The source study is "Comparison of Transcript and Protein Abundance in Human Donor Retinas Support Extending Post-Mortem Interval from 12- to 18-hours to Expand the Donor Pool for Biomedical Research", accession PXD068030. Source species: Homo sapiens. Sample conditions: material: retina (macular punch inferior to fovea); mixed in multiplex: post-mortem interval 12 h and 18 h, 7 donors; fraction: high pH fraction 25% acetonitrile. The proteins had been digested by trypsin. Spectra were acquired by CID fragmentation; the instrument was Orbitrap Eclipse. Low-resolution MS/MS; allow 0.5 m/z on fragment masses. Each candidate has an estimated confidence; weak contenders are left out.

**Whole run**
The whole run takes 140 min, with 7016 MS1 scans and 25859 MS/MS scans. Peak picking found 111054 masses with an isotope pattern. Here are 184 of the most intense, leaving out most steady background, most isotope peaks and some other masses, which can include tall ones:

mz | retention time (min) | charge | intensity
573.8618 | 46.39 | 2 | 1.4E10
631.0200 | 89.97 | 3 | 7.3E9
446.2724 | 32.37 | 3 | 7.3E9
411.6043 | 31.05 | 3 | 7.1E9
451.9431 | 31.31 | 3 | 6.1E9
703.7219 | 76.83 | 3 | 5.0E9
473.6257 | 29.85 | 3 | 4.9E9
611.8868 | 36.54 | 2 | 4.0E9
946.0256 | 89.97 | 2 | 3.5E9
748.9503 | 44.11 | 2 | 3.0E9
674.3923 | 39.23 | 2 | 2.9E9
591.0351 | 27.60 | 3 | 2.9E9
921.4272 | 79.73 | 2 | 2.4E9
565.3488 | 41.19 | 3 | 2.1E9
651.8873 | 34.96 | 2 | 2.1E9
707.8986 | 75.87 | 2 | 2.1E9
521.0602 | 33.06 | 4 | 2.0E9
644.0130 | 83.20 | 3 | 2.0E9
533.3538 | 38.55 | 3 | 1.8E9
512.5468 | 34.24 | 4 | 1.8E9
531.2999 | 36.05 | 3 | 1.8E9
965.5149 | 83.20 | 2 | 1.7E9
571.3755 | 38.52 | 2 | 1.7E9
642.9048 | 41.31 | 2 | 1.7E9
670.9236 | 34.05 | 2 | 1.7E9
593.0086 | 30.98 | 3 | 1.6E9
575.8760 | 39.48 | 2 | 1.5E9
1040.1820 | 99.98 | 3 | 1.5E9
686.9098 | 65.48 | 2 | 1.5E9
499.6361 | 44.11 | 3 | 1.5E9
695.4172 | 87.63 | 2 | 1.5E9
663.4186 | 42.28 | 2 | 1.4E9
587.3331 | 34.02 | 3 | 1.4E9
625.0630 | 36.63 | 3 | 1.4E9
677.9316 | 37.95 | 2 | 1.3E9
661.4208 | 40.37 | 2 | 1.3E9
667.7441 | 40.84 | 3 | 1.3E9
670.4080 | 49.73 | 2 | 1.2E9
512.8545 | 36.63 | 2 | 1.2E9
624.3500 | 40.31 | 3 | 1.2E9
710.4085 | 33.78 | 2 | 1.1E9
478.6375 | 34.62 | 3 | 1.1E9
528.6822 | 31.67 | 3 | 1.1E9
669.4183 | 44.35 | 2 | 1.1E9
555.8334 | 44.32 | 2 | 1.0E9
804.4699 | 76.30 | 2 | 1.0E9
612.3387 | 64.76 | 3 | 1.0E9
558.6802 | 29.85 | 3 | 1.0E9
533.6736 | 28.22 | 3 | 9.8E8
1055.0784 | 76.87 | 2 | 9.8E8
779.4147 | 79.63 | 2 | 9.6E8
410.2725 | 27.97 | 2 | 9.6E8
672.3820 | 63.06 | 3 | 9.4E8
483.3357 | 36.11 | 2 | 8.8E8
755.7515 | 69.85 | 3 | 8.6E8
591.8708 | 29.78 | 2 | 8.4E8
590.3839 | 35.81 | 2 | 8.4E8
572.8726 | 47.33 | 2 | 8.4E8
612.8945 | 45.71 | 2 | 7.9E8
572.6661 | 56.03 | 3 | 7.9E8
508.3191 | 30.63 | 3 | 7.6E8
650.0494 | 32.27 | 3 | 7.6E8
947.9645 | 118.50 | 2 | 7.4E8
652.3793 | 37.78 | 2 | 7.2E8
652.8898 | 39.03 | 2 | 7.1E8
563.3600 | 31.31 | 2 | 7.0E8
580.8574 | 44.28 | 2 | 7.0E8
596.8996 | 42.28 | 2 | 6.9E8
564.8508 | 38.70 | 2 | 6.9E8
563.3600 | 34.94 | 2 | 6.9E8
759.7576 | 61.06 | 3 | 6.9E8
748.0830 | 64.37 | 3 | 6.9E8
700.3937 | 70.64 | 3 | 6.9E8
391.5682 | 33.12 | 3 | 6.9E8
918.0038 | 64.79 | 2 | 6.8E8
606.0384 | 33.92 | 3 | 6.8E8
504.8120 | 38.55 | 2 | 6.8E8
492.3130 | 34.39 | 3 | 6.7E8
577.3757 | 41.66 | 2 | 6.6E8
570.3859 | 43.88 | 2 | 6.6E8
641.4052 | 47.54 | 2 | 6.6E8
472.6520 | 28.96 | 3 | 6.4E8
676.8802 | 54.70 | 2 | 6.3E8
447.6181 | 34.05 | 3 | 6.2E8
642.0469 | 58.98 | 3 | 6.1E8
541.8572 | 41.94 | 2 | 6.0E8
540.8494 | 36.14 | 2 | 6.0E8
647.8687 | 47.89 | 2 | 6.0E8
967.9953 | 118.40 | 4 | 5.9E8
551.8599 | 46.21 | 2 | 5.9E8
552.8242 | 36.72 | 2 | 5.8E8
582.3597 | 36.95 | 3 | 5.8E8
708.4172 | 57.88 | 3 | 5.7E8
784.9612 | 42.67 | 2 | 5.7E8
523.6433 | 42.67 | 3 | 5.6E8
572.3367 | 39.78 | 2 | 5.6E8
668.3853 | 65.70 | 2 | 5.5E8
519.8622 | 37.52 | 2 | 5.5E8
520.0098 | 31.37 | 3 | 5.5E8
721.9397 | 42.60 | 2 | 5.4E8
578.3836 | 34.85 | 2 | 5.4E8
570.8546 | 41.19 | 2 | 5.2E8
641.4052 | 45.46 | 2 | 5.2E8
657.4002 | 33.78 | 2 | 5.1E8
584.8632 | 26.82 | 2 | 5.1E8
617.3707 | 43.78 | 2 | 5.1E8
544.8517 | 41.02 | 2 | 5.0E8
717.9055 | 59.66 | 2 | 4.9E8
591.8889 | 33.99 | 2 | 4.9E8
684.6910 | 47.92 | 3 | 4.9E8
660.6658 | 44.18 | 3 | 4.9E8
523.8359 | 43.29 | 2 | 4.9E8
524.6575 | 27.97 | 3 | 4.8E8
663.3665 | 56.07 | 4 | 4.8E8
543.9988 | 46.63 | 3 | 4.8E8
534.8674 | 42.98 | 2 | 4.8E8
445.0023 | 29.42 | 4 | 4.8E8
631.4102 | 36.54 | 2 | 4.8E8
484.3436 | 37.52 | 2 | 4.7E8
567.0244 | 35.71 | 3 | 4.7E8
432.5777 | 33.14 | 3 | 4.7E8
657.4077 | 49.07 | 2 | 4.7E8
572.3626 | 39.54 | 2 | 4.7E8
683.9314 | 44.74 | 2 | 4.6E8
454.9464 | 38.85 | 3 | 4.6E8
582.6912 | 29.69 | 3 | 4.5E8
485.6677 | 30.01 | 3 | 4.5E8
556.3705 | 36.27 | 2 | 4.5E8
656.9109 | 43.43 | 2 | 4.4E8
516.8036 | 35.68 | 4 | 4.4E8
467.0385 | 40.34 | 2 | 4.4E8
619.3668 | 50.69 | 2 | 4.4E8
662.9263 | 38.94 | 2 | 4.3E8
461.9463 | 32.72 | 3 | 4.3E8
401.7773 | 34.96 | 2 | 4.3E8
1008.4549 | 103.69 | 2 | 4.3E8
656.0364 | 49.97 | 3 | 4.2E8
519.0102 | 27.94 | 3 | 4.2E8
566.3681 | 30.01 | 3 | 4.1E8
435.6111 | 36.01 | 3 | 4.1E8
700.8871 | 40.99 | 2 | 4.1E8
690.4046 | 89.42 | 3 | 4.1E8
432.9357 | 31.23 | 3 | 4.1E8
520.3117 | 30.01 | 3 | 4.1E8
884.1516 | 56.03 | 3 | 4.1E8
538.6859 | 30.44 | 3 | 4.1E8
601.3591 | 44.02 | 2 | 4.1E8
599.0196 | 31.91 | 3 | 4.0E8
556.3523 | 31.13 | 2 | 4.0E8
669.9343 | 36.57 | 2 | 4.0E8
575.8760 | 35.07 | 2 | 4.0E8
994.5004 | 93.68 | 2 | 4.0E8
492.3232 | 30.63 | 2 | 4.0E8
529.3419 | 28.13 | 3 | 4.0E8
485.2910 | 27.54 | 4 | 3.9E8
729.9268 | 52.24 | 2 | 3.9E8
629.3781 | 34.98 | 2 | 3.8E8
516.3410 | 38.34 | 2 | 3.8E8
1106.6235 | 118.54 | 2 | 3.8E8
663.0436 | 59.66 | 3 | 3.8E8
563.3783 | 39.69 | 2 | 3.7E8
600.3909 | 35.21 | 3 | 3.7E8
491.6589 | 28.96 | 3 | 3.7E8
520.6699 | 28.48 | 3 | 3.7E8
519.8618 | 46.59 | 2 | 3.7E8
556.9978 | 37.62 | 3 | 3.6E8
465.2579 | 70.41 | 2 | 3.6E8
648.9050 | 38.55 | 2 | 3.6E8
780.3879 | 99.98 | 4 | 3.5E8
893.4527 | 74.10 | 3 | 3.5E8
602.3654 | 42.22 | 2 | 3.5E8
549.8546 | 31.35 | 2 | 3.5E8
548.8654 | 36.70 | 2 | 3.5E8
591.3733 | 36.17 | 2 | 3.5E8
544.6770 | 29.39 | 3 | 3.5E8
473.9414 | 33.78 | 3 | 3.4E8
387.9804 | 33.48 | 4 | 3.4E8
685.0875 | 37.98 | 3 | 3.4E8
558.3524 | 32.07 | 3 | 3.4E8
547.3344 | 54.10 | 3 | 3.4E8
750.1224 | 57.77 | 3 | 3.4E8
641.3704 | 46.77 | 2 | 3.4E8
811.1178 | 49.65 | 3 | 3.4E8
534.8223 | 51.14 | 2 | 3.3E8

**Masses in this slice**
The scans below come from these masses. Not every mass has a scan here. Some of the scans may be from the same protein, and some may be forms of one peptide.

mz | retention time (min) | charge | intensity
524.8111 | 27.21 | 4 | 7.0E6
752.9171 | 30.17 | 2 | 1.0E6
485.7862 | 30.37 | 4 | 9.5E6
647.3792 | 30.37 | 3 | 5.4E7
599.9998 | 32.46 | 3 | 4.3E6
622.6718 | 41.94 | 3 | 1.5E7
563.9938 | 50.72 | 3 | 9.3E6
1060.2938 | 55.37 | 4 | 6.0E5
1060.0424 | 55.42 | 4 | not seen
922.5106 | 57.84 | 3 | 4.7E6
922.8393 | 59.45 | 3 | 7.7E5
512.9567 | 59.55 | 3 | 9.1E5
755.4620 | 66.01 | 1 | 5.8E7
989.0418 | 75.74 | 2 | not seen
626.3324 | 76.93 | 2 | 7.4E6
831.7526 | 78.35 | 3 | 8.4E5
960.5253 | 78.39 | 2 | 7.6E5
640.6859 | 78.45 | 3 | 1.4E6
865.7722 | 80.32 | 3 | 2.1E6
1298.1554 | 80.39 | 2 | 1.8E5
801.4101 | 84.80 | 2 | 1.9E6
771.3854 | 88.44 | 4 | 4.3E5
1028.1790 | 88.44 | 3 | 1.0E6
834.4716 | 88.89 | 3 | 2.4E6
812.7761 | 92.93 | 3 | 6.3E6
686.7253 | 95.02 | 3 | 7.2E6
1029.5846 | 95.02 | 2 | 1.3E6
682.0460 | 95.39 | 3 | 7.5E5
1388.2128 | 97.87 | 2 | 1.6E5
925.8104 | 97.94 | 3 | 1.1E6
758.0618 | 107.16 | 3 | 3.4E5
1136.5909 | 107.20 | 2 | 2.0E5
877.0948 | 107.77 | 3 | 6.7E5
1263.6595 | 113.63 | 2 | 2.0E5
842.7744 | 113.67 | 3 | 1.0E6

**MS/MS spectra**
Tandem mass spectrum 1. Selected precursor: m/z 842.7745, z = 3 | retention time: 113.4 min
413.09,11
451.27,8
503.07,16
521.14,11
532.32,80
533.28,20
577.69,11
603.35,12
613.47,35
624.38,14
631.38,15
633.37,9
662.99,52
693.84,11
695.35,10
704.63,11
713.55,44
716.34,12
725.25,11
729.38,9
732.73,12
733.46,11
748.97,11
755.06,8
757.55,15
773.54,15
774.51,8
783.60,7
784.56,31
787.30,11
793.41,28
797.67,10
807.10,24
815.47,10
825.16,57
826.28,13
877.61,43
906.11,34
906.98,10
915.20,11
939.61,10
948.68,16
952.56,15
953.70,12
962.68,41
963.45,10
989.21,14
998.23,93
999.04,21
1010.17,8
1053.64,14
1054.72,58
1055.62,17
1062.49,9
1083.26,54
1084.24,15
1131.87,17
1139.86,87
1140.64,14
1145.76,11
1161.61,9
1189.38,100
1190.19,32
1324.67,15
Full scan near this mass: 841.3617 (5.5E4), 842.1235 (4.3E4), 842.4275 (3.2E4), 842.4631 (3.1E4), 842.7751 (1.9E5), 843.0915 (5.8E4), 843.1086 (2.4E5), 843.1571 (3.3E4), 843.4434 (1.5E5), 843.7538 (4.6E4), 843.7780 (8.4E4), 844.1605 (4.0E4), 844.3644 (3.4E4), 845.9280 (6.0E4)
Assigned peaks:
y5+ 532.32
y6+ +A 603.35
y7+ +L 716.34
y8+ +G 773.54
b3+ +[TMTpro]-TNL 633.37
b8++ 613.47
b9+ +V 1324.67
b9++ 662.99
b10++ +T 713.55
b14++ 877.61
b15++ +G 906.11
b16++ +L 962.68
b17++ +A 998.23
b18++ +L 1054.72
b19++ +G 1083.26
b20++ +L 1139.86
b21++ +V 1189.38
b17-H2O++ 989.21
y5+ isotope 533.28
y8+ isotope 774.51
Interpretation: [TMTpro]-TNLYQDDAVTGEAAGLALGLVM
Assignment confidence: probable, 90%

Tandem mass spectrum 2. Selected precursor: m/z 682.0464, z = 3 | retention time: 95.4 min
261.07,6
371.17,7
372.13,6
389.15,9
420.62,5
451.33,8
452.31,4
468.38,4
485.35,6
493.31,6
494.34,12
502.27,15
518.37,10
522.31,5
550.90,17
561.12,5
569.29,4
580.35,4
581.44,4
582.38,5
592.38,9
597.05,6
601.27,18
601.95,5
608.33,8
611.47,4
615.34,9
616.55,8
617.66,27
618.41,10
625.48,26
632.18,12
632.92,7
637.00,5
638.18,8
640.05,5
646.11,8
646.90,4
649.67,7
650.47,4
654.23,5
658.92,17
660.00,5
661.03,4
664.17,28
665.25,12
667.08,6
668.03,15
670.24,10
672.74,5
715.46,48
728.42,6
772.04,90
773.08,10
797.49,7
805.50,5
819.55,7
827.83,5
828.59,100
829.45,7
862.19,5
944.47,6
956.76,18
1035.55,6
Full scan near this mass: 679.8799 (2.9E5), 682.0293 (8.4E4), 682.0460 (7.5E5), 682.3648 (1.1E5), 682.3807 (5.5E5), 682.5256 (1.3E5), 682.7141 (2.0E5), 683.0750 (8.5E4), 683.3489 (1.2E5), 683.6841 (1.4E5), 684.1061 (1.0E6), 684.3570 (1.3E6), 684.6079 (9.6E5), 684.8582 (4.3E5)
Assigned peaks:
y2+ +QN 261.07
y3+ +Q 389.15
y4+ +I 502.27
y5+ +L 615.34
y6+ +L 728.42
y8+ +TD 944.47
b7++ 494.34
b8++ +L 550.90
b9++ +T 601.27
b10++ +D 658.92
b11++ +L 715.46
b12++ +L 772.04
b13++ +I 828.59
b15++ +QQ 956.76
y3-H2O+ 371.17
b9-H2O++ 592.38
Interpretation: [TMTpro]-APVNTAELTDLLIQQN
Assignment confidence: probable, 90%

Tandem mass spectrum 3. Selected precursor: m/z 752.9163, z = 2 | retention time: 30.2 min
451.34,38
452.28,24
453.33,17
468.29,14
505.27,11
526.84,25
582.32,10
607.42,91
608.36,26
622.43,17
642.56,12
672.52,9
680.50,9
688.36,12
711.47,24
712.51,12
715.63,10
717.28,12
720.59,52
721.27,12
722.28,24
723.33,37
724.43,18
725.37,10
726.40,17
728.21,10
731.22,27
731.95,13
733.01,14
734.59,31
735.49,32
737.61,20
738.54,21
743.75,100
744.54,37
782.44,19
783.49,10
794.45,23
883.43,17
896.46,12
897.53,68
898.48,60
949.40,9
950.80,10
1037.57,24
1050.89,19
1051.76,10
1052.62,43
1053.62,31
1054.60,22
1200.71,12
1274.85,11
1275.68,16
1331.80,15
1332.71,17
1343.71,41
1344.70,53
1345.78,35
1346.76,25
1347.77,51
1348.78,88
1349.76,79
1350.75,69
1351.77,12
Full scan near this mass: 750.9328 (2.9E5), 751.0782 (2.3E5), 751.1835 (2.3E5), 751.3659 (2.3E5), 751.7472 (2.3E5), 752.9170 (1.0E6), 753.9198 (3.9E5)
Assigned peaks:
y1+ +K[TMTpro] 451.34
y3+ +GN 622.43
y4+ +T 723.33
y5+ +A 794.45
y7+ +NE 1037.57
b1+ +[TMTpro]-Y 468.29
b2+ +N 582.32
b3+ +E 711.47
b4+ +A 782.44
b5+ +T 883.43
precursor-H2O++ 743.75
b3+ isotope 712.51
y4+ isotope 724.43
b4+ isotope 783.49
Interpretation: [TMTpro]-YNEATGNK[TMTpro]
Assignment confidence: secure, 99%

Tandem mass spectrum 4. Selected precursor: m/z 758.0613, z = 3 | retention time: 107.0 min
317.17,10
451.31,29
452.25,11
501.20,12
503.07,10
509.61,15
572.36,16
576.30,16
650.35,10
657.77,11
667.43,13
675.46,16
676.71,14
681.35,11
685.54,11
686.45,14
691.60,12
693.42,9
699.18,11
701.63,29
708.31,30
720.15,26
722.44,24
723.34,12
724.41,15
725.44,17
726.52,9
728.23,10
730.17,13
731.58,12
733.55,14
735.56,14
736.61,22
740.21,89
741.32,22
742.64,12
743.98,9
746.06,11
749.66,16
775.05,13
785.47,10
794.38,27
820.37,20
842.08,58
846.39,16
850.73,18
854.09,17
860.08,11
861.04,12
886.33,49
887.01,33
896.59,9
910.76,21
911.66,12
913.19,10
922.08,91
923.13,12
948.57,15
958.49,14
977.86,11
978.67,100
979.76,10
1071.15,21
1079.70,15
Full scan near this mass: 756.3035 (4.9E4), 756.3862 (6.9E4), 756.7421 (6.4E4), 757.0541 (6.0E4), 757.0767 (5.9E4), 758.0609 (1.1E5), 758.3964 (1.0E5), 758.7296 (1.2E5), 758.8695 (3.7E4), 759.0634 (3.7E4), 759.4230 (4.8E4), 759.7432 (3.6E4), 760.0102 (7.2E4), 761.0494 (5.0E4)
Assigned peaks:
y3+ +QGL 317.17
y5+ +AI 501.20
y6+ +A 572.36
y7+ +L 685.54
y10+ +GDT 958.49
b3+ +[TMTpro]-MTL 650.35
b5+ +VA 820.37
b9++ 657.77
b10++ +G 686.45
b11++ +D 743.98
b12++ +T 794.38
b14++ +LA 886.33
b15++ +A 922.08
b16++ +I 978.67
b18++ +QG 1071.15
y7-H2O+ 667.43
b13-H2O++ 842.08
Interpretation: [TMTpro]-MTLVASEDYGDTLAAIQGL
Assignment confidence: probable, 90%

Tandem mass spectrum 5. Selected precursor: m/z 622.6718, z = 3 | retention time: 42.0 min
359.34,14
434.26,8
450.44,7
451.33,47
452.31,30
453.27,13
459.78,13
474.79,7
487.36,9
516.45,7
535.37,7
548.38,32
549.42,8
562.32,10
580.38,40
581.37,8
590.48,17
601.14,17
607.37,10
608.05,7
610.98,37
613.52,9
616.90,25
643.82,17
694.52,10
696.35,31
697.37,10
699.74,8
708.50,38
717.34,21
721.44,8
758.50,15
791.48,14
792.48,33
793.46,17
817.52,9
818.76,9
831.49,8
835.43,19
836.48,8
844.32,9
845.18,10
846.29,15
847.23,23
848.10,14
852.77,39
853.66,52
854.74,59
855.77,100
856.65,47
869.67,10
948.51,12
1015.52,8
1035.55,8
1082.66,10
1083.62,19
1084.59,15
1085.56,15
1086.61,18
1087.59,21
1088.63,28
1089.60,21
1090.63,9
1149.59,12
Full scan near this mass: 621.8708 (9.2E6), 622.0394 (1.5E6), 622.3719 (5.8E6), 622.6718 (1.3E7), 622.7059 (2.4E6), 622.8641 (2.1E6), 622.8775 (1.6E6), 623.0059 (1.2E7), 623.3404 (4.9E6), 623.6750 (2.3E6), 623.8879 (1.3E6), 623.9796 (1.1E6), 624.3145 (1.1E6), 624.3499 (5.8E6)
Assigned peaks:
y1+ +K[TMTpro] 451.33
y2+ +E 580.38
y3+ +H 717.34
y3++ 359.34
y4+ +N 831.49
y5++ +S 459.78
y6++ +L 516.45
b1+ +[TMTpro]-E 434.26
b2+ +T 535.37
b3+ +W 721.44
b4+ +N 835.43
b5+ +L 948.51
b5++ 474.79
b6+ +S 1035.55
b7+ +N 1149.59
b8++ +H 643.82
b9++ +E 708.50
y2-H2O+ 562.32
b4-H2O+ 817.52
precursor-H2O+++ 616.90
y2+ isotope 581.37
b4+ isotope 836.48
Interpretation: [TMTpro]-ETWNLSNHEK[TMTpro]
Assignment confidence: secure, 99%

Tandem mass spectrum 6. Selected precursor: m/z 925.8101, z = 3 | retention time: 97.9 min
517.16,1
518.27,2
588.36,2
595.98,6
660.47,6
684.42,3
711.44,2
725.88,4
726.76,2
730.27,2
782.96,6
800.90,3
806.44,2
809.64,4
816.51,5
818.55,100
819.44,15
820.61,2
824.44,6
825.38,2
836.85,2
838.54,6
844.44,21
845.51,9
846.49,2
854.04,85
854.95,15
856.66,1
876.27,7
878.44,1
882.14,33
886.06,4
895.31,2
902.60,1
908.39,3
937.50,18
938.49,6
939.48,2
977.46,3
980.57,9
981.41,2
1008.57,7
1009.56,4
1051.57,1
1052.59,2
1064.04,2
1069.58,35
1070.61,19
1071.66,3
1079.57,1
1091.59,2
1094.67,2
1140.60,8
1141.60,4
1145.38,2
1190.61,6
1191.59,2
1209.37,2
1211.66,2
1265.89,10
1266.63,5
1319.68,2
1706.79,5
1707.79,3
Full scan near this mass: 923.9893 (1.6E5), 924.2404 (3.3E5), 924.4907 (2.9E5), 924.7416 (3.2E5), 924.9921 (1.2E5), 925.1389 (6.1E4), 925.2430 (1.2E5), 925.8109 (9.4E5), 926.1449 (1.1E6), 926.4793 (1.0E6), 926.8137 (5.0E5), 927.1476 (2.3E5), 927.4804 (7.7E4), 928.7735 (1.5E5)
Assigned peaks:
y7+ 816.51
y10+ +PGV 1069.58
y11+ +A 1140.60
y12+ +A 1211.66
b2+ +[TMTpro]-NV 518.27
b6+ 878.44
b7+ +V 977.46
b8+ +N 1091.59
b9+ +V 1190.61
b10+ +E 1319.68
b12++ +MN 782.96
b13++ +A 818.55
b14+ +A 1706.79
b14++ 854.04
b17++ +PGV 980.57
b19++ +DL 1094.67
b22++ +TQL 1265.89
y6-NH3+ 684.42
y10-NH3+ 1052.59
y10+ isotope 1070.61
y11+ isotope 1141.60
b9+ isotope 1191.59
b14+ isotope 1707.79
Interpretation: [TMTpro]-NVSTGDVNVEMNAAPGVDLTQLLN
Assignment confidence: probable, 90%

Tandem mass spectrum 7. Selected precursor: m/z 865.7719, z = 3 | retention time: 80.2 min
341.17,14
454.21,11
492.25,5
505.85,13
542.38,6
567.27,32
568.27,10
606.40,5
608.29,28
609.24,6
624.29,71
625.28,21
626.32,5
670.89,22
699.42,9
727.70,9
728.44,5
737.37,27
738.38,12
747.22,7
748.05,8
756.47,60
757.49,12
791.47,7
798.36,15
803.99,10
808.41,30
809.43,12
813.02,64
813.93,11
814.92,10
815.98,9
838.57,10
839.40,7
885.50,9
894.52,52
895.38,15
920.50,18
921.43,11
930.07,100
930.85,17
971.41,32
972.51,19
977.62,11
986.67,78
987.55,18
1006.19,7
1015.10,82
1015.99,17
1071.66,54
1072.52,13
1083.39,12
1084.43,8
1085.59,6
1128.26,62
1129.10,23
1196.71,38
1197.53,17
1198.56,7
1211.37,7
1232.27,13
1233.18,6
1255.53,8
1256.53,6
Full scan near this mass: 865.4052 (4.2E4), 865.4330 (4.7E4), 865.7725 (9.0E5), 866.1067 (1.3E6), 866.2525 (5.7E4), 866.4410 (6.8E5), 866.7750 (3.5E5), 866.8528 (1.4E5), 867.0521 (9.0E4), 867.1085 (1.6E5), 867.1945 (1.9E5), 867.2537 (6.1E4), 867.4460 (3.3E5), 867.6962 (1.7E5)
Assigned peaks:
y3+ +HAN 341.17
y4+ +I 454.21
y5+ +L 567.27
y6+ +G 624.29
y7+ +L 737.37
y8+ +A 808.41
y9+ +Y 971.41
y13+ 1255.53
y16++ +YQE 838.57
b3+ +[TMTpro]-DTS 608.29
b7+ 920.50
b8+ +Y 1083.39
b10++ +QE 670.89
b11++ +G 699.42
b12++ +G 727.70
b13++ +G 756.47
b14++ +L 813.02
b15++ +Y 894.52
b16++ +A 930.07
b17++ +L 986.67
b18++ +G 1015.10
b19++ +L 1071.66
b20++ +I 1128.26
b21++ +H 1196.71
b22++ +A 1232.27
y8-NH3+ 791.47
b13-H2O++ 747.22
b14-H2O++ 803.99
b15-H2O++ 885.50
b17-H2O++ 977.62
b18-H2O++ 1006.19
y5+ isotope 568.27
b3+ isotope 609.24
y6+ isotope 625.28
y7+ isotope 738.38
y8+ isotope 809.43
b7+ isotope 921.43
y9+ isotope 972.51
b8+ isotope 1084.43
y13+ isotope 1256.53
Interpretation: [TMTpro]-DTSPGSAYQEGGGLYALGLIHAN
Assignment confidence: secure, 99%

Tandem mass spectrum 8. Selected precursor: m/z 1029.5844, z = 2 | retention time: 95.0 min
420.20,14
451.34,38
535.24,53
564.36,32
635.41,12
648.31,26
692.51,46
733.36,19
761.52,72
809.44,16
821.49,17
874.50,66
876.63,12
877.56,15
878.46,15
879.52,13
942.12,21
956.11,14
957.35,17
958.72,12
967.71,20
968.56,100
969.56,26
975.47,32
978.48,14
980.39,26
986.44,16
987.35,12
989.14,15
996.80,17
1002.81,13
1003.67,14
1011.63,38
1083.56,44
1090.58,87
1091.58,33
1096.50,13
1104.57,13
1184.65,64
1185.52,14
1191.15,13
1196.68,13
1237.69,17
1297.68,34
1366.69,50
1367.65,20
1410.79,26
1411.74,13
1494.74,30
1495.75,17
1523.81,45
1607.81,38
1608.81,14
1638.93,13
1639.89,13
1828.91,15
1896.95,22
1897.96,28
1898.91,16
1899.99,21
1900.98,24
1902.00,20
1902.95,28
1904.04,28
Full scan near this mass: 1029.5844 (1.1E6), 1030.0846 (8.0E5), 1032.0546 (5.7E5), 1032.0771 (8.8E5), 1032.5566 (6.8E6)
Assigned peaks:
y1+ +K[TMTpro] 451.34
y2+ +L 564.36
y3+ +A 635.41
y4+ +G 692.51
y5+ +E 821.49
y6+ +F 968.56
y7+ +D 1083.56
y8+ +T 1184.65
y9+ +L 1297.68
y10+ +L 1410.79
y11+ +L 1523.81
y12+ +D 1638.93
b1+ +[TMTpro]-D 420.20
b2+ +D 535.24
b3+ +L 648.31
b4+ +L 761.52
b5+ +L 874.50
b6+ +T 975.47
b7+ +D 1090.58
b8+ +F 1237.69
b9+ +E 1366.69
b11+ +GA 1494.74
b12+ +L 1607.81
a4+ 733.36
y6+ isotope 969.56
b7+ isotope 1091.58
y8+ isotope 1185.52
b9+ isotope 1367.65
y10+ isotope 1411.74
b11+ isotope 1495.75
b12+ isotope 1608.81
y12+ isotope 1639.89
Interpretation: [TMTpro]-DDLLLTDFEGALK[TMTpro]
Assignment confidence: secure, 99%

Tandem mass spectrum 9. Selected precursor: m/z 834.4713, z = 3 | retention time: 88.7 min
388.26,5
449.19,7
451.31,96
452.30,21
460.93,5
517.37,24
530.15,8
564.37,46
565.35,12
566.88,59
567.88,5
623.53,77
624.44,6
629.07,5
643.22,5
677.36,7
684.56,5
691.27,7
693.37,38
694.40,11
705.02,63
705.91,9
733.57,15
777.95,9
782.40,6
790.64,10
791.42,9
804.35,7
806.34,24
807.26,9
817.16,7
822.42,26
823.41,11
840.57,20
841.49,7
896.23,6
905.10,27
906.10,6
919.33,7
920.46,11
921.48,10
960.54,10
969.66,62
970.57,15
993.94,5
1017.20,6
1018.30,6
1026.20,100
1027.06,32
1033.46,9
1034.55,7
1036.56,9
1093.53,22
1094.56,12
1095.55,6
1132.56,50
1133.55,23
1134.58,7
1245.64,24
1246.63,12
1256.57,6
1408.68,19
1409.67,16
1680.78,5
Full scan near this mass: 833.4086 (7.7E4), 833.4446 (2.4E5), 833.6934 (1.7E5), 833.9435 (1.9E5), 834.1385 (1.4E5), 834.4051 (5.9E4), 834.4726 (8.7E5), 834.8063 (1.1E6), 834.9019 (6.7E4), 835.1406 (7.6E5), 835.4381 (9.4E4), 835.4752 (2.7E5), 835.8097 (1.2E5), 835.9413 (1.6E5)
Assigned peaks:
y1+ +K[TMTpro] 451.31
y2+ +L 564.37
y3+ +E 693.37
y4+ +E 822.42
y5+ +V 921.48
y6+ +D 1036.56
y7+ +G 1093.53
y8+ +Y 1256.57
y8++ 629.07
b4+ 691.27
b6+ +TQ 920.46
b7+ +L 1033.46
b7++ 517.37
b8+ +V 1132.56
b8++ 566.88
b9+ +L 1245.64
b9++ 623.53
b10+ +Y 1408.68
b10++ 705.02
b11++ +G 733.57
b13++ +DV 840.57
b14++ +E 905.10
b15++ +E 969.66
b16++ +L 1026.20
y4-H2O+ 804.35
b15-H2O++ 960.54
b16-H2O++ 1017.20
y1+ isotope 452.30
y2+ isotope 565.35
y3+ isotope 694.40
y4+ isotope 823.41
b7+ isotope 1034.55
y7+ isotope 1094.56
b8+ isotope 1133.55
b9+ isotope 1246.63
b10+ isotope 1409.67
Interpretation: [TMTpro]-SLGETQLVLYGDVEELK[TMTpro]
Assignment confidence: secure, 99%

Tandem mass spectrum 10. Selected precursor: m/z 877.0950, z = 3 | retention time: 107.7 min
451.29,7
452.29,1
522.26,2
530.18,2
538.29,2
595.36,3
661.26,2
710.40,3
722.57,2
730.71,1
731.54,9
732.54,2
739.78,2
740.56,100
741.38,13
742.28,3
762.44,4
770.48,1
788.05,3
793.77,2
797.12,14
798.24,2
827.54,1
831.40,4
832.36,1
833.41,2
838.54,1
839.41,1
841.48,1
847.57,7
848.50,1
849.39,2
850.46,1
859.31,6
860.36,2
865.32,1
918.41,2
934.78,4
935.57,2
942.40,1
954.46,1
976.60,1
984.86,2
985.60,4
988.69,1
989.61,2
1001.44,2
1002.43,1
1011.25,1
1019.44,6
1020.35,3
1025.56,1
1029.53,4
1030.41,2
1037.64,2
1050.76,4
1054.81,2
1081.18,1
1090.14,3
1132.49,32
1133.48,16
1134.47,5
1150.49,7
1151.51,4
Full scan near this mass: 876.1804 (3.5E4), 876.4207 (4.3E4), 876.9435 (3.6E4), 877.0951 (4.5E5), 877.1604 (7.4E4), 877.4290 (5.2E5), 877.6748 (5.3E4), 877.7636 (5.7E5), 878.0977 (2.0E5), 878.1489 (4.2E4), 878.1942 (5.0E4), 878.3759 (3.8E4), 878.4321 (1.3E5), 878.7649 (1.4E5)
Assigned peaks:
y1+ +K[TMTpro] 451.29
y2+ +S 538.29
y3+ +G 595.36
y4+ +D 710.40
y11++ 740.56
y12++ +L 797.12
y13++ +T 847.57
y17++ 1050.76
b4+ 530.18
b6+ +MT 762.44
b7+ +S 849.39
b10+ +STL 1150.49
b20++ 1090.14
y11-H2O++ 731.54
b7-H2O+ 831.40
b8-H2O+ 918.41
b9-H2O+ 1019.44
b10-H2O+ 1132.49
y1+ isotope 452.29
b7-H2O+ isotope 832.36
b7+ isotope 850.46
b10-H2O+ isotope 1133.48
b10+ isotope 1151.51
Interpretation: [Acetyl]-MENLMTSSTLPPLFADEDGSK[TMTpro]
Assignment confidence: secure, 99%

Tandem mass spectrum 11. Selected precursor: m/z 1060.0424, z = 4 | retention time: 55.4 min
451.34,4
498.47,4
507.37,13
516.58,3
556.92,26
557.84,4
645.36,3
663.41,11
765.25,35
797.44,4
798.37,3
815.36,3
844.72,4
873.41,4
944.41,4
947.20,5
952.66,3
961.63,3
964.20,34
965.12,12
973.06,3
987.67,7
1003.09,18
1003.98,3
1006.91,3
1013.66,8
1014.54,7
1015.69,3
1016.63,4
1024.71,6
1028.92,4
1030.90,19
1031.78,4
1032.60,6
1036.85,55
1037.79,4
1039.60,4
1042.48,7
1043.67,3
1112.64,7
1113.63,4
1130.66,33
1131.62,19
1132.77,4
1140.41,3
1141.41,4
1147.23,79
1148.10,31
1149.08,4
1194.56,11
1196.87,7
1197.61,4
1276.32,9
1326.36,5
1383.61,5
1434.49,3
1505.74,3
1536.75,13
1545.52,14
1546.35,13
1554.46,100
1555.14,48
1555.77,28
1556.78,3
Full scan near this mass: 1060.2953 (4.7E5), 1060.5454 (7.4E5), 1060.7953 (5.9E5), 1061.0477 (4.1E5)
Assigned peaks:
y1+ +K[TMTpro] 451.34
y15++ 1147.23
y16++ +V 1196.87
y19++ +TGT 1326.36
y23++ 1505.74
y24++ +P 1554.46
y24+++ 1036.85
b4+ 663.41
b7+ +PIA 944.41
b9+ +SV 1130.66
b18++ 973.06
y24-H2O++ 1545.52
b8-H2O+ 1013.66
b9-H2O+ 1112.64
b18-H2O++ 964.20
b9-H2O+ isotope 1113.63
b9+ isotope 1131.62
Interpretation: [TMTpro]-TVGTPIASVPGSTNTGTVPGSEK[TMTpro]DSDSM[Oxidation]ETEEK[TMTpro]
Assignment confidence: probable, 90%

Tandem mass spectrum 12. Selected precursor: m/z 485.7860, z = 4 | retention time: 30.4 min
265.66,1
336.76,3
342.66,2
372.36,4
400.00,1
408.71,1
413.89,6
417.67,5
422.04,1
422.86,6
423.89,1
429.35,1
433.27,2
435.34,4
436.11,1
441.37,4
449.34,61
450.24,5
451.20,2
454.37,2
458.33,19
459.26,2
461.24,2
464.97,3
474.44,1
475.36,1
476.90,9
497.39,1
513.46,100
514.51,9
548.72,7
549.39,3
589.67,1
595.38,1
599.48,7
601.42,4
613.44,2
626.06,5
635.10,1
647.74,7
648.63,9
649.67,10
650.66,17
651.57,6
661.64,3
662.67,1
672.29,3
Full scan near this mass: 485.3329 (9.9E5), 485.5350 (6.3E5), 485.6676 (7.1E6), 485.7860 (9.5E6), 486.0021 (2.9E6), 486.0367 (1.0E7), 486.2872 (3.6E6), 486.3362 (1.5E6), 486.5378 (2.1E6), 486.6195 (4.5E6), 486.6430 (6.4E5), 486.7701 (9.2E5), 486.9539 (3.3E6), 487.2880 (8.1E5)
Assigned peaks:
y7++ 513.46
y9++ +TA 599.48
b4+ 601.42
b5+ +A 672.29
b7++ +AT 422.86
b8++ +A 458.33
b8-H2O++ 449.34
Interpretation: [TMTpro]-GAPAAATAPAPTAHK[TMTpro]
Assignment confidence: secure, 99%

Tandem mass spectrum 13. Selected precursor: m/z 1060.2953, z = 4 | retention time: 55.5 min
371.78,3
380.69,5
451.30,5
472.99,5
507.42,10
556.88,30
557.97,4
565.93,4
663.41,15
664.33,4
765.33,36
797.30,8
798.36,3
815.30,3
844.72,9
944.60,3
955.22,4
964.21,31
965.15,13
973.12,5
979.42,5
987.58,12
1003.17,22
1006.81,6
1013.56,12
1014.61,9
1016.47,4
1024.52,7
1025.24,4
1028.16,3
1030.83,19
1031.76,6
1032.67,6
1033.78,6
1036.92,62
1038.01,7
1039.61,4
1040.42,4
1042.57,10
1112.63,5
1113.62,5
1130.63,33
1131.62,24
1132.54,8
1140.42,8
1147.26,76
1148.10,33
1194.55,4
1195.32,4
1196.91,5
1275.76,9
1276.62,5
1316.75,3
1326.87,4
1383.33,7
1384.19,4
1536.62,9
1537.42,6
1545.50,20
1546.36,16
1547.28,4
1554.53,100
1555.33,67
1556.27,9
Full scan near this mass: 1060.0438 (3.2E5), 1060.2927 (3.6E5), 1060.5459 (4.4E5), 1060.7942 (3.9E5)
Assigned peaks:
y1+ +K[TMTpro] 451.30
y15++ 1147.26
y16++ +V 1196.91
y18++ +GT 1275.76
y20++ +NT 1383.33
y24++ 1554.53
y24+++ 1036.92
b4+ 663.41
b7+ +PIA 944.60
b9+ +SV 1130.63
b18++ 973.12
y7-NH3+ 1140.42
y24-H2O++ 1545.50
b8-H2O+ 1013.56
b9-H2O+ 1112.63
b18-H2O++ 964.21
b15++ or y18-H2O+++ 844.72
y24-H2O+++ or y24-NH3+++ 1030.83
b4+ isotope 664.33
b8-H2O+ isotope 1014.61
b9+ isotope 1131.62
Interpretation: [TMTpro]-TVGTPIASVPGSTNTGTVP[Oxidation]GSEK[TMTpro]DSDSMETEEK[TMTpro] isolated at M+1
Assignment confidence: uncertain, 45%
Next best: [TMTpro]-TVGTPIASVPGSTNTGTVPGSEK[TMTpro]DSDSM[Oxidation]ETEEK[TMTpro] isolated at M+1 - uncertain, 45%
Positional isomers that this scan does not fully resolve.

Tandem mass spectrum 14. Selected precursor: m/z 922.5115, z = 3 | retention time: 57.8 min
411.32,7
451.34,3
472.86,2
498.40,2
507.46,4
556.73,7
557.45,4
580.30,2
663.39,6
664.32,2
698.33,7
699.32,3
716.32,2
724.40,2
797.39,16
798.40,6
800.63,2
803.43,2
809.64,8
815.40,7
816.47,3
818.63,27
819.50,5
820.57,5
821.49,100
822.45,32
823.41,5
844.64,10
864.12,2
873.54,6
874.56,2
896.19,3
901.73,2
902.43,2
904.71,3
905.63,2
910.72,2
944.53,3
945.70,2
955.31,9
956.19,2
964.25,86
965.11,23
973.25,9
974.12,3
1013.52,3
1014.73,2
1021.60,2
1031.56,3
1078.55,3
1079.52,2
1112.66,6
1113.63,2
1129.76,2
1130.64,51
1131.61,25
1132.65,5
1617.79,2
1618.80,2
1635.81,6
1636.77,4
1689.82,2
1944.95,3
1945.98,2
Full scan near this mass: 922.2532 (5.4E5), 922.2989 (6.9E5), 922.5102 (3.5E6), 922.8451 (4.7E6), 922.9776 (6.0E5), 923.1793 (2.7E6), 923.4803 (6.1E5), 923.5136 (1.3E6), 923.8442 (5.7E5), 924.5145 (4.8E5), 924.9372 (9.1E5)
Relative to scan 11, this peptide measures about 1471.63 Da lighter. Recurring here: scan 11's b4+, b7+, b9+, b18++ and y1+. Moved by the same mass, divided by the ion's charge: scan 11's y15++ to 411.32 (y5++ here), y24++ to 818.63 (y14++ here).
Assigned peaks:
y1+ +K[TMTpro] 451.34
y4+ +GSE 724.40
y5+ +P 821.49
y5++ 411.32
y7+ +TV 1021.60
y8+ +G 1078.55
y11++ +TNT 698.33
y14+ +PGS 1635.81
y14++ 818.63
b4+ 663.39
b6+ +PI 873.54
b7+ +A 944.53
b8+ +S 1031.56
b9+ +V 1130.64
b15++ 844.64
b18+ +GTV 1944.95
b18++ 973.25
y14-H2O+ 1617.79
y14-H2O++ 809.64
b9-H2O+ 1112.66
b16-H2O++ 864.12
b18-H2O++ 964.25
b4+ isotope 664.32
y5+ isotope 822.45
b6+ isotope 874.56
b7+ isotope 945.70
y8+ isotope 1079.52
b9-H2O+ isotope 1113.63
b9+ isotope 1131.61
y14+ isotope 1636.77
b18+ isotope 1945.98
Interpretation: [TMTpro]-TVGTPIASVPGSTNTGTVPGSEK[TMTpro]
Assignment confidence: secure, 99%

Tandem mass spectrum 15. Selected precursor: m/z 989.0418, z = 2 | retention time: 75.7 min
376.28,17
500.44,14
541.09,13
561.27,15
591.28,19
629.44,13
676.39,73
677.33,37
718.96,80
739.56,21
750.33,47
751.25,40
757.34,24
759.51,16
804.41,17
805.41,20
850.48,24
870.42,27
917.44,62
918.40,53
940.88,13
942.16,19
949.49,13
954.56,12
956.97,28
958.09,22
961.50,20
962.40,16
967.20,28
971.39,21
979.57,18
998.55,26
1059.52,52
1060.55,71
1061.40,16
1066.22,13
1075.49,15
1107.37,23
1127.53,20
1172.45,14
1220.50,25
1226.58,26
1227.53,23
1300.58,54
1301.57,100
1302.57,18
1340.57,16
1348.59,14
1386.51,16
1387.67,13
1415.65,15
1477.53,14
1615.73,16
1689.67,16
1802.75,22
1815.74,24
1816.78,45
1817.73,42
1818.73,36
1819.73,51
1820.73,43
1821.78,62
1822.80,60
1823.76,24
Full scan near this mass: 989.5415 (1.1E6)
Assigned peaks:
y5+ 629.44
y6+ +Q 757.34
y7+ +I 870.42
y8+ +Q 998.55
y9+ +E 1127.53
y10+ +V 1226.58
y11+ +C[Carbamidomethyl] 1386.51
y13+ +TQ 1615.73
b3+ +[TMTpro]-GTQ 591.28
b5+ +C[Carbamidomethyl]V 850.48
b7+ +EQ 1107.37
b8+ +I 1220.50
b9+ +Q 1348.59
b10+ +E 1477.53
b12+ +LV 1689.67
b13+ +L 1802.75
b6-H2O+ 961.50
y10+ isotope 1227.53
y11+ isotope 1387.67
Interpretation: [TMTpro]-GTQC[Carbamidomethyl]VEQIQELVLR
Assignment confidence: secure, 99%

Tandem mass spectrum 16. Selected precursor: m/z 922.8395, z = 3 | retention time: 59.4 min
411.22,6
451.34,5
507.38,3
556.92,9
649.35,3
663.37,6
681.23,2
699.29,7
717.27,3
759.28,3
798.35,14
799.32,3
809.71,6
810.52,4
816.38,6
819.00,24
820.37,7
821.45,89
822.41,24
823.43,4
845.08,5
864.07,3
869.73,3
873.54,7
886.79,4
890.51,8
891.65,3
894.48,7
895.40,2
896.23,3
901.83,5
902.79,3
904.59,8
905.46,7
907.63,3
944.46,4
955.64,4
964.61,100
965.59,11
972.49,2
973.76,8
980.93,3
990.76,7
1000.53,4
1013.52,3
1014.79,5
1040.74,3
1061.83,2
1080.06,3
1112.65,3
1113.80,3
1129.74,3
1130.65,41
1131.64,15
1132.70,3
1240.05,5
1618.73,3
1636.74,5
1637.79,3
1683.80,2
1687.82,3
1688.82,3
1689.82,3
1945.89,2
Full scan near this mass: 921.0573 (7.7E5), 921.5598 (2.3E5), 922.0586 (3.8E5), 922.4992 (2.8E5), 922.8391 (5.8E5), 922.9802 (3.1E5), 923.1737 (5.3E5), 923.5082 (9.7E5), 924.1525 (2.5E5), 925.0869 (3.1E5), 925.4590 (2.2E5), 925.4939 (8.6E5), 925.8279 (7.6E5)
Compared with scan 14, this peptide measures about 0.98 Da heavier. The peaks in common include that scan's b6+, b7+, b9+, b15++, y1+, y5+, y5++ and y14++.
Assigned peaks:
y1+ +K[TMTpro] 451.34
y5+ 821.45
y5++ 411.22
y14+ 1636.74
y14++ 819.00
b4+ 663.37
b6+ +PI 873.54
b7+ +A 944.46
b9+ +SV 1130.65
b15++ 845.08
b18+ +GTV 1945.89
b18++ 973.76
y3-H2O+ 649.35
b9-H2O+ 1112.65
b9-H2O++ 556.92
b18-H2O++ 964.61
y5+ isotope 822.41
b9-H2O+ isotope 1113.80
y14+ isotope 1637.79
Interpretation: [TMTpro]-TVGTPIASVPGSTN[Deamidated]TGTVPGSEK[TMTpro]
Assignment confidence: favoured, 80%

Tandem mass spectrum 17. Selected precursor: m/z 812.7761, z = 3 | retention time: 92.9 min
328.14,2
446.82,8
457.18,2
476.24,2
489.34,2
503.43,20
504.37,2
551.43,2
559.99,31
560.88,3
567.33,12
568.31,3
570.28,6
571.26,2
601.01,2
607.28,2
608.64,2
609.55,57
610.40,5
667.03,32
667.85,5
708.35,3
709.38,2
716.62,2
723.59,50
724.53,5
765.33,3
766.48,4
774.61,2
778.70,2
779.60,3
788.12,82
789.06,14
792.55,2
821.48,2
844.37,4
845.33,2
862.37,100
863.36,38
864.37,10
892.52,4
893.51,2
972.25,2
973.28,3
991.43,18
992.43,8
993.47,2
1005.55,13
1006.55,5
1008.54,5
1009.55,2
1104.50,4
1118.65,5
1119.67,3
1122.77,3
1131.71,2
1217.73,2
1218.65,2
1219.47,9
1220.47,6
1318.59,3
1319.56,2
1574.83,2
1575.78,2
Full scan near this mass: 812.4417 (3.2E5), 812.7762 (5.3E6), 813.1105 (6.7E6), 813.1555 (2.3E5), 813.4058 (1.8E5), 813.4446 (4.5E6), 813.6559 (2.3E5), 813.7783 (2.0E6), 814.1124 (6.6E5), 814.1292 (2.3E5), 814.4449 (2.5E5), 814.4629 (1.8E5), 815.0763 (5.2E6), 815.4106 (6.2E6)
Assigned peaks:
y4+ 476.24
y5+ +M 607.28
y6+ +T 708.35
y7+ +G 765.33
y8+ +P 862.37
y9+ +E 991.43
y10+ +L 1104.50
y11+ +D 1219.47
y12+ +V 1318.59
b2+ +[TMTpro]-YV 567.33
b4+ +PR[Deamidated] 821.48
b5+ +A 892.52
b5++ 446.82
b6+ +I 1005.55
b6++ 503.43
b7+ +L 1118.65
b7++ 559.99
b8+ +V 1217.73
b8++ 609.55
b9++ +D 667.03
b10++ +L 723.59
b11+ +E 1574.83
b11++ 788.12
y8-H2O+ 844.37
b18-H2O++ 1122.77
b2+ isotope 568.31
y6+ isotope 709.38
y8-H2O+ isotope 845.33
y8+ isotope 863.36
b5+ isotope 893.51
y9+ isotope 992.43
b6+ isotope 1006.55
b7+ isotope 1119.67
b8+ isotope 1218.65
y11+ isotope 1220.47
y12+ isotope 1319.56
b11+ isotope 1575.78
Interpretation: [TMTpro]-YVPR[Deamidated]AILVDLEPGTMDSVR
Assignment confidence: probable, 85%

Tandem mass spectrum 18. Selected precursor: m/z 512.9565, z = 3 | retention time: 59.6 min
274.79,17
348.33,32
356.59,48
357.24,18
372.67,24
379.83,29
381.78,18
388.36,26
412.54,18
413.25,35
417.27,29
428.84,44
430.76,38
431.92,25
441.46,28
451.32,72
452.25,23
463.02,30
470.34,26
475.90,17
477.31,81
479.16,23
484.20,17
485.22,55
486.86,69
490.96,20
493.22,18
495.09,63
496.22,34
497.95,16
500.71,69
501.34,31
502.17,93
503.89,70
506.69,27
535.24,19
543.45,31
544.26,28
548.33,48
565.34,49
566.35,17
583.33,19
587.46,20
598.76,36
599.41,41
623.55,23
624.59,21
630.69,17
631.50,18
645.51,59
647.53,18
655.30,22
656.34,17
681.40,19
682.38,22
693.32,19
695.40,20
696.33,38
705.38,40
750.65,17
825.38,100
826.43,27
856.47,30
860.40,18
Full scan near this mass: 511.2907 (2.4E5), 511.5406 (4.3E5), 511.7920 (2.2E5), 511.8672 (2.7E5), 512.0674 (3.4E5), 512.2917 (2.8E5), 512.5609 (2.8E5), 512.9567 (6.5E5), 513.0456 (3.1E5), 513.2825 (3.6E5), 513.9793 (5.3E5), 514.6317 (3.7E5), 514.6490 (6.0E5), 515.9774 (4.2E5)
Assigned peaks:
y1+ +K[TMTpro] 451.32
y2+ +N 565.34
b2+ +[TMTpro]-DY 583.33
b3+ +I 696.33
b4+ +E 825.38
b4++ 413.25
b5++ +F 486.86
y3-NH3+ 695.40
y1+ isotope 452.25
y2+ isotope 566.35
b4+ isotope 826.43
Interpretation: [TMTpro]-DYIEFNK[TMTpro]
Assignment confidence: secure, 99%

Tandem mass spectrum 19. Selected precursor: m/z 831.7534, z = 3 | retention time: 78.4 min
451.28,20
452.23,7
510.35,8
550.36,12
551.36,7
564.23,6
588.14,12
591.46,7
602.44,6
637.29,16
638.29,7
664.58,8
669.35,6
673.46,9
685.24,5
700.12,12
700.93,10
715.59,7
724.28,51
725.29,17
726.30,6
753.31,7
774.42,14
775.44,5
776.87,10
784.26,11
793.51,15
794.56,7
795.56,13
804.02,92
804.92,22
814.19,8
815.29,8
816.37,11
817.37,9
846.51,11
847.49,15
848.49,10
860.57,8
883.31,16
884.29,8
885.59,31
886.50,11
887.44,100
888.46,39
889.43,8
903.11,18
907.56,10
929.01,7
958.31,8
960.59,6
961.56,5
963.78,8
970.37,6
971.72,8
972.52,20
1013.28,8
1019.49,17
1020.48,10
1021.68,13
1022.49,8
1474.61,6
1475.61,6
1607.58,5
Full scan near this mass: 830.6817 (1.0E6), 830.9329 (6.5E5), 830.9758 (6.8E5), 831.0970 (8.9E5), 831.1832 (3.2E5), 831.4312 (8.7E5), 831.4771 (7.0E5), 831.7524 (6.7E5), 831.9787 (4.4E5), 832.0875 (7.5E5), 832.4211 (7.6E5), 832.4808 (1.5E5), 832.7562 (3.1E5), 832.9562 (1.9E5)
Assigned peaks:
y5+ 637.29
y6+ +S 724.28
y9+ +PVV 1019.49
y9++ 510.35
y14++ 804.02
y15++ +L 860.57
b3+ +[TMTpro]-GSD 564.23
b5+ +PL 774.42
b6+ +L 887.44
b10++ 673.46
b11+ +E 1474.61
b14++ +PVV 885.59
b15++ +S 929.01
y5+ isotope 638.29
y6+ isotope 725.29
b5+ isotope 775.44
b6+ isotope 888.46
y9+ isotope 1020.48
b11+ isotope 1475.61
Interpretation: [TMTpro]-GSDPLLPSNC[Carbamidomethyl]EPVVSPSMFR
Assignment confidence: probable, 90%

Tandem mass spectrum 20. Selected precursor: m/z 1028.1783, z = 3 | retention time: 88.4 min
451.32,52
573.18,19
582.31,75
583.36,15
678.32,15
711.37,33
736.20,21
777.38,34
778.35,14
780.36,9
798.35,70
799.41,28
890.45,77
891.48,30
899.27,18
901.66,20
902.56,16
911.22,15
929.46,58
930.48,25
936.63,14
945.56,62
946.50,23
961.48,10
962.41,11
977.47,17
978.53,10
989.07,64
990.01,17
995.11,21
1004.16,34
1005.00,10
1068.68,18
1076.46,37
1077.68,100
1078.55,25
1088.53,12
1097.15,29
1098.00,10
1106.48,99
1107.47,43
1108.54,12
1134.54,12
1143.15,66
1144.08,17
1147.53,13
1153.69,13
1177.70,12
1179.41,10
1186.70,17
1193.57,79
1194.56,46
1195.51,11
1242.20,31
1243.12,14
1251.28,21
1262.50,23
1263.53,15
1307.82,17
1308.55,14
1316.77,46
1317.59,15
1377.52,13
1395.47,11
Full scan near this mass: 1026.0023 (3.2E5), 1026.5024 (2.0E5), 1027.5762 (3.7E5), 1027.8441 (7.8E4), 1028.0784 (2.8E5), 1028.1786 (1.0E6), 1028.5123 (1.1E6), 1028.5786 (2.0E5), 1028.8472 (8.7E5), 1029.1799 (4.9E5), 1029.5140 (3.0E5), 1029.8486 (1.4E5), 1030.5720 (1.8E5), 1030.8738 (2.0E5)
Assigned peaks:
y1+ +K[TMTpro] 451.32
y2+ +M 582.31
y3+ +E 711.37
y4+ +S 798.35
y5+ +M 929.46
y6+ +F 1076.46
y7+ +A 1147.53
y8+ +D 1262.50
y14++ 945.56
y15++ +S 989.07
y17++ +SE 1097.15
y18++ +L 1153.69
b4+ 678.32
b5+ +V 777.38
b6+ +L 890.45
b7+ +S 977.47
b8+ +E 1106.48
b9+ +S 1193.57
b11+ +PS 1377.52
b15++ 911.22
b17++ +DA 1004.16
b18++ +F 1077.68
b19++ +M 1143.15
b20++ +S 1186.70
b21++ +E 1251.28
b22++ +M 1316.77
b17-H2O++ 995.11
b18-H2O++ 1068.68
b20-H2O++ 1177.70
b21-H2O++ 1242.20
y4-H2O+ or y11-H2O++ 780.36
y2+ isotope 583.36
b5+ isotope 778.35
y4+ isotope 799.41
b6+ isotope 891.48
y5+ isotope 930.48
b7+ isotope 978.53
b8+ isotope 1107.47
b9+ isotope 1194.56
y8+ isotope 1263.53
Interpretation: [TMTpro]-ASSQVLSESPSQDSLDAFMSEMK[TMTpro]
Assignment confidence: secure, 99%

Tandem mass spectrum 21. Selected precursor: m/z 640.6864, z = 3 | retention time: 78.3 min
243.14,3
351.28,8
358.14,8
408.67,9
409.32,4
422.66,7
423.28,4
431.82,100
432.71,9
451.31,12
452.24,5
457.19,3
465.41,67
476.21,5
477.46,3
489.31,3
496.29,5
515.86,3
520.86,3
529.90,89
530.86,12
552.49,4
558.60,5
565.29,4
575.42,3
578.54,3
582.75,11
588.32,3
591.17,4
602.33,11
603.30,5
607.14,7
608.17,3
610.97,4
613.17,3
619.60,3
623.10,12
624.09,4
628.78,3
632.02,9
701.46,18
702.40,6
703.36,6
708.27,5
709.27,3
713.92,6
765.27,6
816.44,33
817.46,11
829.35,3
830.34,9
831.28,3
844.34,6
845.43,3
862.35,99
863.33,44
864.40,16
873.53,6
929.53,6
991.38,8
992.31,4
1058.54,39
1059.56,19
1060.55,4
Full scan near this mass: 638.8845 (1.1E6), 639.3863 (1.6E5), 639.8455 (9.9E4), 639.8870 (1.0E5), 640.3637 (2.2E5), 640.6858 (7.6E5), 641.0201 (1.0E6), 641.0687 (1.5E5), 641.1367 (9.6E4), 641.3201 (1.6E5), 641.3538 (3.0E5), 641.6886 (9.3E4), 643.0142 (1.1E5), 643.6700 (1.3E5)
Compared with scan 17, the neutral mass is about 516.27 Da lighter. Recurring here: that scan's y4+, y5+, y6+, y7+, y8+ and y9+. Moved by the same mass, divided by the ion's charge: scan 17's b6+ to 489.31 (b2+ here), b7+ to 602.33 (b3+ here), b8+ to 701.46 (b4+ here), b9++ to 408.67 (b5++ here), b10++ to 465.41 (b6++ here).
Assigned peaks:
y4+ 476.21
y5+ +M 607.14
y6+ +T 708.27
y7+ +G 765.27
y8+ +P 862.35
y8++ 431.82
y9+ +E 991.38
y9++ 496.29
b2+ +[TMTpro]-AI 489.31
b3+ +L 602.33
b4+ +V 701.46
b5+ +D 816.44
b5++ 408.67
b6+ +L 929.53
b6++ 465.41
b7+ +E 1058.54
b7++ 529.90
b14++ 873.53
y8-H2O+ 844.34
b3+ isotope 603.30
y5+ isotope 608.17
b4+ isotope 702.40
y6+ isotope 709.27
b5+ isotope 817.46
y8-H2O+ isotope 845.43
y8+ isotope 863.33
y9+ isotope 992.31
b7+ isotope 1059.56
Interpretation: [TMTpro]-AILVDLEPGTMDSVR
Assignment confidence: secure, 99%

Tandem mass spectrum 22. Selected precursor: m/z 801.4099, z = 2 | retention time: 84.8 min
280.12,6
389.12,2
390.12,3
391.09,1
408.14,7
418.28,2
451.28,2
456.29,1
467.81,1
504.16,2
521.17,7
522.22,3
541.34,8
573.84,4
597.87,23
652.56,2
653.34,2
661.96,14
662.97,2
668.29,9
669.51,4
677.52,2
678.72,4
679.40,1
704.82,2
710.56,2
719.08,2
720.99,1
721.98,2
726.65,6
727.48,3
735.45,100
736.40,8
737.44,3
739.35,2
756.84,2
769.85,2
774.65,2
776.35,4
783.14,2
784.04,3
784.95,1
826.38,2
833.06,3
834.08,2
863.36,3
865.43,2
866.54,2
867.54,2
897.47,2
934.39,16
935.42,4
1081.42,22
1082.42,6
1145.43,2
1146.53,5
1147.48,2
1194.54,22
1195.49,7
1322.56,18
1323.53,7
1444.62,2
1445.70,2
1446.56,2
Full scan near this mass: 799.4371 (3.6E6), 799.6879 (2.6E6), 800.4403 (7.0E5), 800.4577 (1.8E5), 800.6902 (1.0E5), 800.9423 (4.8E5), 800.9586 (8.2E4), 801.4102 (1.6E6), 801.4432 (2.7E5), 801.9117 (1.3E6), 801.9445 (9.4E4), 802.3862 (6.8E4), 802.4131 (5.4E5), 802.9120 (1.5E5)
Assigned peaks:
y2+ +FN 280.12
y3+ +Q 408.14
y4+ +L 521.17
y5+ +F 668.29
b4+ 776.35
b5+ +S 863.36
b6+ +A 934.39
b7+ +F 1081.42
b8+ +L 1194.54
b9+ +Q 1322.56
b10++ +F 735.45
y4+ isotope 522.22
b6+ isotope 935.42
b7+ isotope 1082.42
b8+ isotope 1195.49
b9+ isotope 1323.53
Interpretation: [TMTpro]-LDENSAFLQFN
Assignment confidence: secure, 99%

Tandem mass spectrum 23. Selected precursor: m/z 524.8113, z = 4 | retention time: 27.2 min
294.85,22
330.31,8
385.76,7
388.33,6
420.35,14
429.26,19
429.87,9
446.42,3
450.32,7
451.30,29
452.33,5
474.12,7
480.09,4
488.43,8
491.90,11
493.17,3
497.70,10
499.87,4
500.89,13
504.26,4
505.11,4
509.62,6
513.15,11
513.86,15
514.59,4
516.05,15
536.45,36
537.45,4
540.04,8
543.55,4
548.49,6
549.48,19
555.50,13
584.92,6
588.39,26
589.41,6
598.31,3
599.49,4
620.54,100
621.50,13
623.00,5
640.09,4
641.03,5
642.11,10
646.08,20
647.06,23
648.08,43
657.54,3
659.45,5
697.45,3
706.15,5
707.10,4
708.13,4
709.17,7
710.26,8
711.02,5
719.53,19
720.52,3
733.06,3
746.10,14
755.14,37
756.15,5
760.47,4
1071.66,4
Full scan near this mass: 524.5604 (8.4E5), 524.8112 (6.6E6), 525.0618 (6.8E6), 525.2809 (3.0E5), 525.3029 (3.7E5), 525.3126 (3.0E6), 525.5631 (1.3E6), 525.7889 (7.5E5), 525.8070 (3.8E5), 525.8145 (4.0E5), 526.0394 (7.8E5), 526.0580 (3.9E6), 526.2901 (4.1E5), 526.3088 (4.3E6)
Against scan 12, this peptide measures about 156.10 Da heavier. Recurring here: scan 12's y9++. Shifted by that mass, divided by the ion's charge: that scan's b7++ to 500.89 (b8++ here), b8++ to 536.45 (b9++ here).
Assigned peaks:
y1+ +K[TMTpro] 451.30
y2+ +H 588.39
y2++ 294.85
y3+ +A 659.45
y4+ +T 760.47
y5++ +P 429.26
y9++ 599.49
y12++ +AAA 706.15
b8++ 500.89
b9+ +A 1071.66
b9++ 536.45
b10++ +P 584.92
b11++ +A 620.54
b13++ +PT 719.53
b14++ +A 755.14
b8-H2O++ 491.90
b14-H2O++ or y13-NH3++ 746.10
y1+ isotope 452.33
Interpretation: [TMTpro]-RGAPAAATAPAPTAHK[TMTpro]
Assignment confidence: secure, 99%

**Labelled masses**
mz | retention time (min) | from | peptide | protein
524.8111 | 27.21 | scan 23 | [TMTpro]-RGAPAAATAPAPTAHK[TMTpro] | H1-10
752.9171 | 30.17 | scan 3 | [TMTpro]-YNEATGNK[TMTpro] | TUBB2B
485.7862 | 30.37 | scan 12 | [TMTpro]-GAPAAATAPAPTAHK[TMTpro] | H1-10
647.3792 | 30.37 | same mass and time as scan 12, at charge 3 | [TMTpro]-GAPAAATAPAPTAHK[TMTpro] | H1-10
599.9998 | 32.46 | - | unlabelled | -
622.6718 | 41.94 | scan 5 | [TMTpro]-ETWNLSNHEK[TMTpro] | AIPL1
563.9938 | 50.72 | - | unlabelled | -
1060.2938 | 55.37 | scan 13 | [TMTpro]-TVGTPIASVPGSTNTGTVP[Oxidation]GSEK[TMTpro]DSDSMETEEK[TMTpro] isolated at M+1 (site uncertain) | PSMD1
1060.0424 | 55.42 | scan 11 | [TMTpro]-TVGTPIASVPGSTNTGTVPGSEK[TMTpro]DSDSM[Oxidation]ETEEK[TMTpro] | PSMD1
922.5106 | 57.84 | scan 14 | [TMTpro]-TVGTPIASVPGSTNTGTVPGSEK[TMTpro] | PSMD1
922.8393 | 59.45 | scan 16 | [TMTpro]-TVGTPIASVPGSTN[Deamidated]TGTVPGSEK[TMTpro] (uncertain) | PSMD1, if the peptide is right
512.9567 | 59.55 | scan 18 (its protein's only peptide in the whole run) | [TMTpro]-DYIEFNK[TMTpro] | AZGP1 (rests on one peptide)
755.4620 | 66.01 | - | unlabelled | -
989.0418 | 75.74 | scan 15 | [TMTpro]-GTQC[Carbamidomethyl]VEQIQELVLR | BCCIP
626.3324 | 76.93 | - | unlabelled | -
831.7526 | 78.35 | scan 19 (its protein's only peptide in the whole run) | [TMTpro]-GSDPLLPSNC[Carbamidomethyl]EPVVSPSMFR | PCIF1 (rests on one peptide)
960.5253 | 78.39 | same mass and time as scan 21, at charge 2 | [TMTpro]-AILVDLEPGTMDSVR | TUBB2B (or a close relative)
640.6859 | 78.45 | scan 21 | [TMTpro]-AILVDLEPGTMDSVR | TUBB2B (or a close relative)
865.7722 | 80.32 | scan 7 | [TMTpro]-DTSPGSAYQEGGGLYALGLIHAN | PSMD1
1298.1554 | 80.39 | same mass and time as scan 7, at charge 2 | [TMTpro]-DTSPGSAYQEGGGLYALGLIHAN | PSMD1
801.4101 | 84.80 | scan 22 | [TMTpro]-LDENSAFLQFN | SPTAN1
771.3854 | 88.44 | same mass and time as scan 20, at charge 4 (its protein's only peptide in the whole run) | [TMTpro]-ASSQVLSESPSQDSLDAFMSEMK[TMTpro] | SLC4A1AP (rests on one peptide)
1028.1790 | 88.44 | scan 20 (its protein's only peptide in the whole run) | [TMTpro]-ASSQVLSESPSQDSLDAFMSEMK[TMTpro] | SLC4A1AP (rests on one peptide)
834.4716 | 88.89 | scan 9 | [TMTpro]-SLGETQLVLYGDVEELK[TMTpro] | CKAP4
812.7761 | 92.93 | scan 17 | [TMTpro]-YVPR[Deamidated]AILVDLEPGTMDSVR | TUBB2B (or a close relative)
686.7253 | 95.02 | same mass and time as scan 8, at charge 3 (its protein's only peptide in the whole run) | [TMTpro]-DDLLLTDFEGALK[TMTpro] | RABGAP1 (rests on one peptide)
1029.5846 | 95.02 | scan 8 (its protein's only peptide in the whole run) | [TMTpro]-DDLLLTDFEGALK[TMTpro] | RABGAP1 (rests on one peptide)
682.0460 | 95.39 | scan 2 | [TMTpro]-APVNTAELTDLLIQQN | BCCIP
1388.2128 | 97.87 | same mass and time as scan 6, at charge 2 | [TMTpro]-NVSTGDVNVEMNAAPGVDLTQLLN | KRT10 (or a close relative), a contaminant
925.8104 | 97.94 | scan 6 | [TMTpro]-NVSTGDVNVEMNAAPGVDLTQLLN | KRT10 (or a close relative), a contaminant
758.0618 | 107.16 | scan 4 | [TMTpro]-MTLVASEDYGDTLAAIQGL | SPTAN1
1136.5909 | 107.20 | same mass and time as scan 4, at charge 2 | [TMTpro]-MTLVASEDYGDTLAAIQGL | SPTAN1
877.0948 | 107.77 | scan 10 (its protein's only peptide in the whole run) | [Acetyl]-MENLMTSSTLPPLFADEDGSK[TMTpro] | HMG20A (rests on one peptide)
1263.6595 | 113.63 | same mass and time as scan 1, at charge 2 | [TMTpro]-TNLYQDDAVTGEAAGLALGLVM | PSMD1
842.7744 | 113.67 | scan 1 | [TMTpro]-TNLYQDDAVTGEAAGLALGLVM | PSMD1

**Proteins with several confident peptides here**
- Scans 1, 7, 11, 13 and 14: 4 peptides of 26S proteasome non-ATPase regulatory subunit 1 (PSMD1, Q99460). These scans cover residues 270-302, 430-452 and 499-520 of its 953 residues. Scan 16 may belong here too.
- Scans 2 and 15: 2 peptides of BRCA2 and CDKN1A-interacting protein (BCCIP, Q9P287). These scans cover residues 85-100 and 138-151 of its 314 residues.
- Scans 3, 17 and 21: 3 peptides of Tubulin beta-2B chain (TUBB2B, Q9BVA1). These scans cover residues 51-77 of its 445 residues. 2 of the peptides could also come from a close relative.
- Scans 4 and 22: 2 peptides of Spectrin alpha chain, non-erythrocytic 1 (SPTAN1, Q13813). These scans cover residues 1890-1908 and 1972-1982 of its 2472 residues.
- Scans 12 and 23: 2 peptides of Histone H1.10 (H1-10, Q92522). These scans cover residues 128-143 of its 213 residues.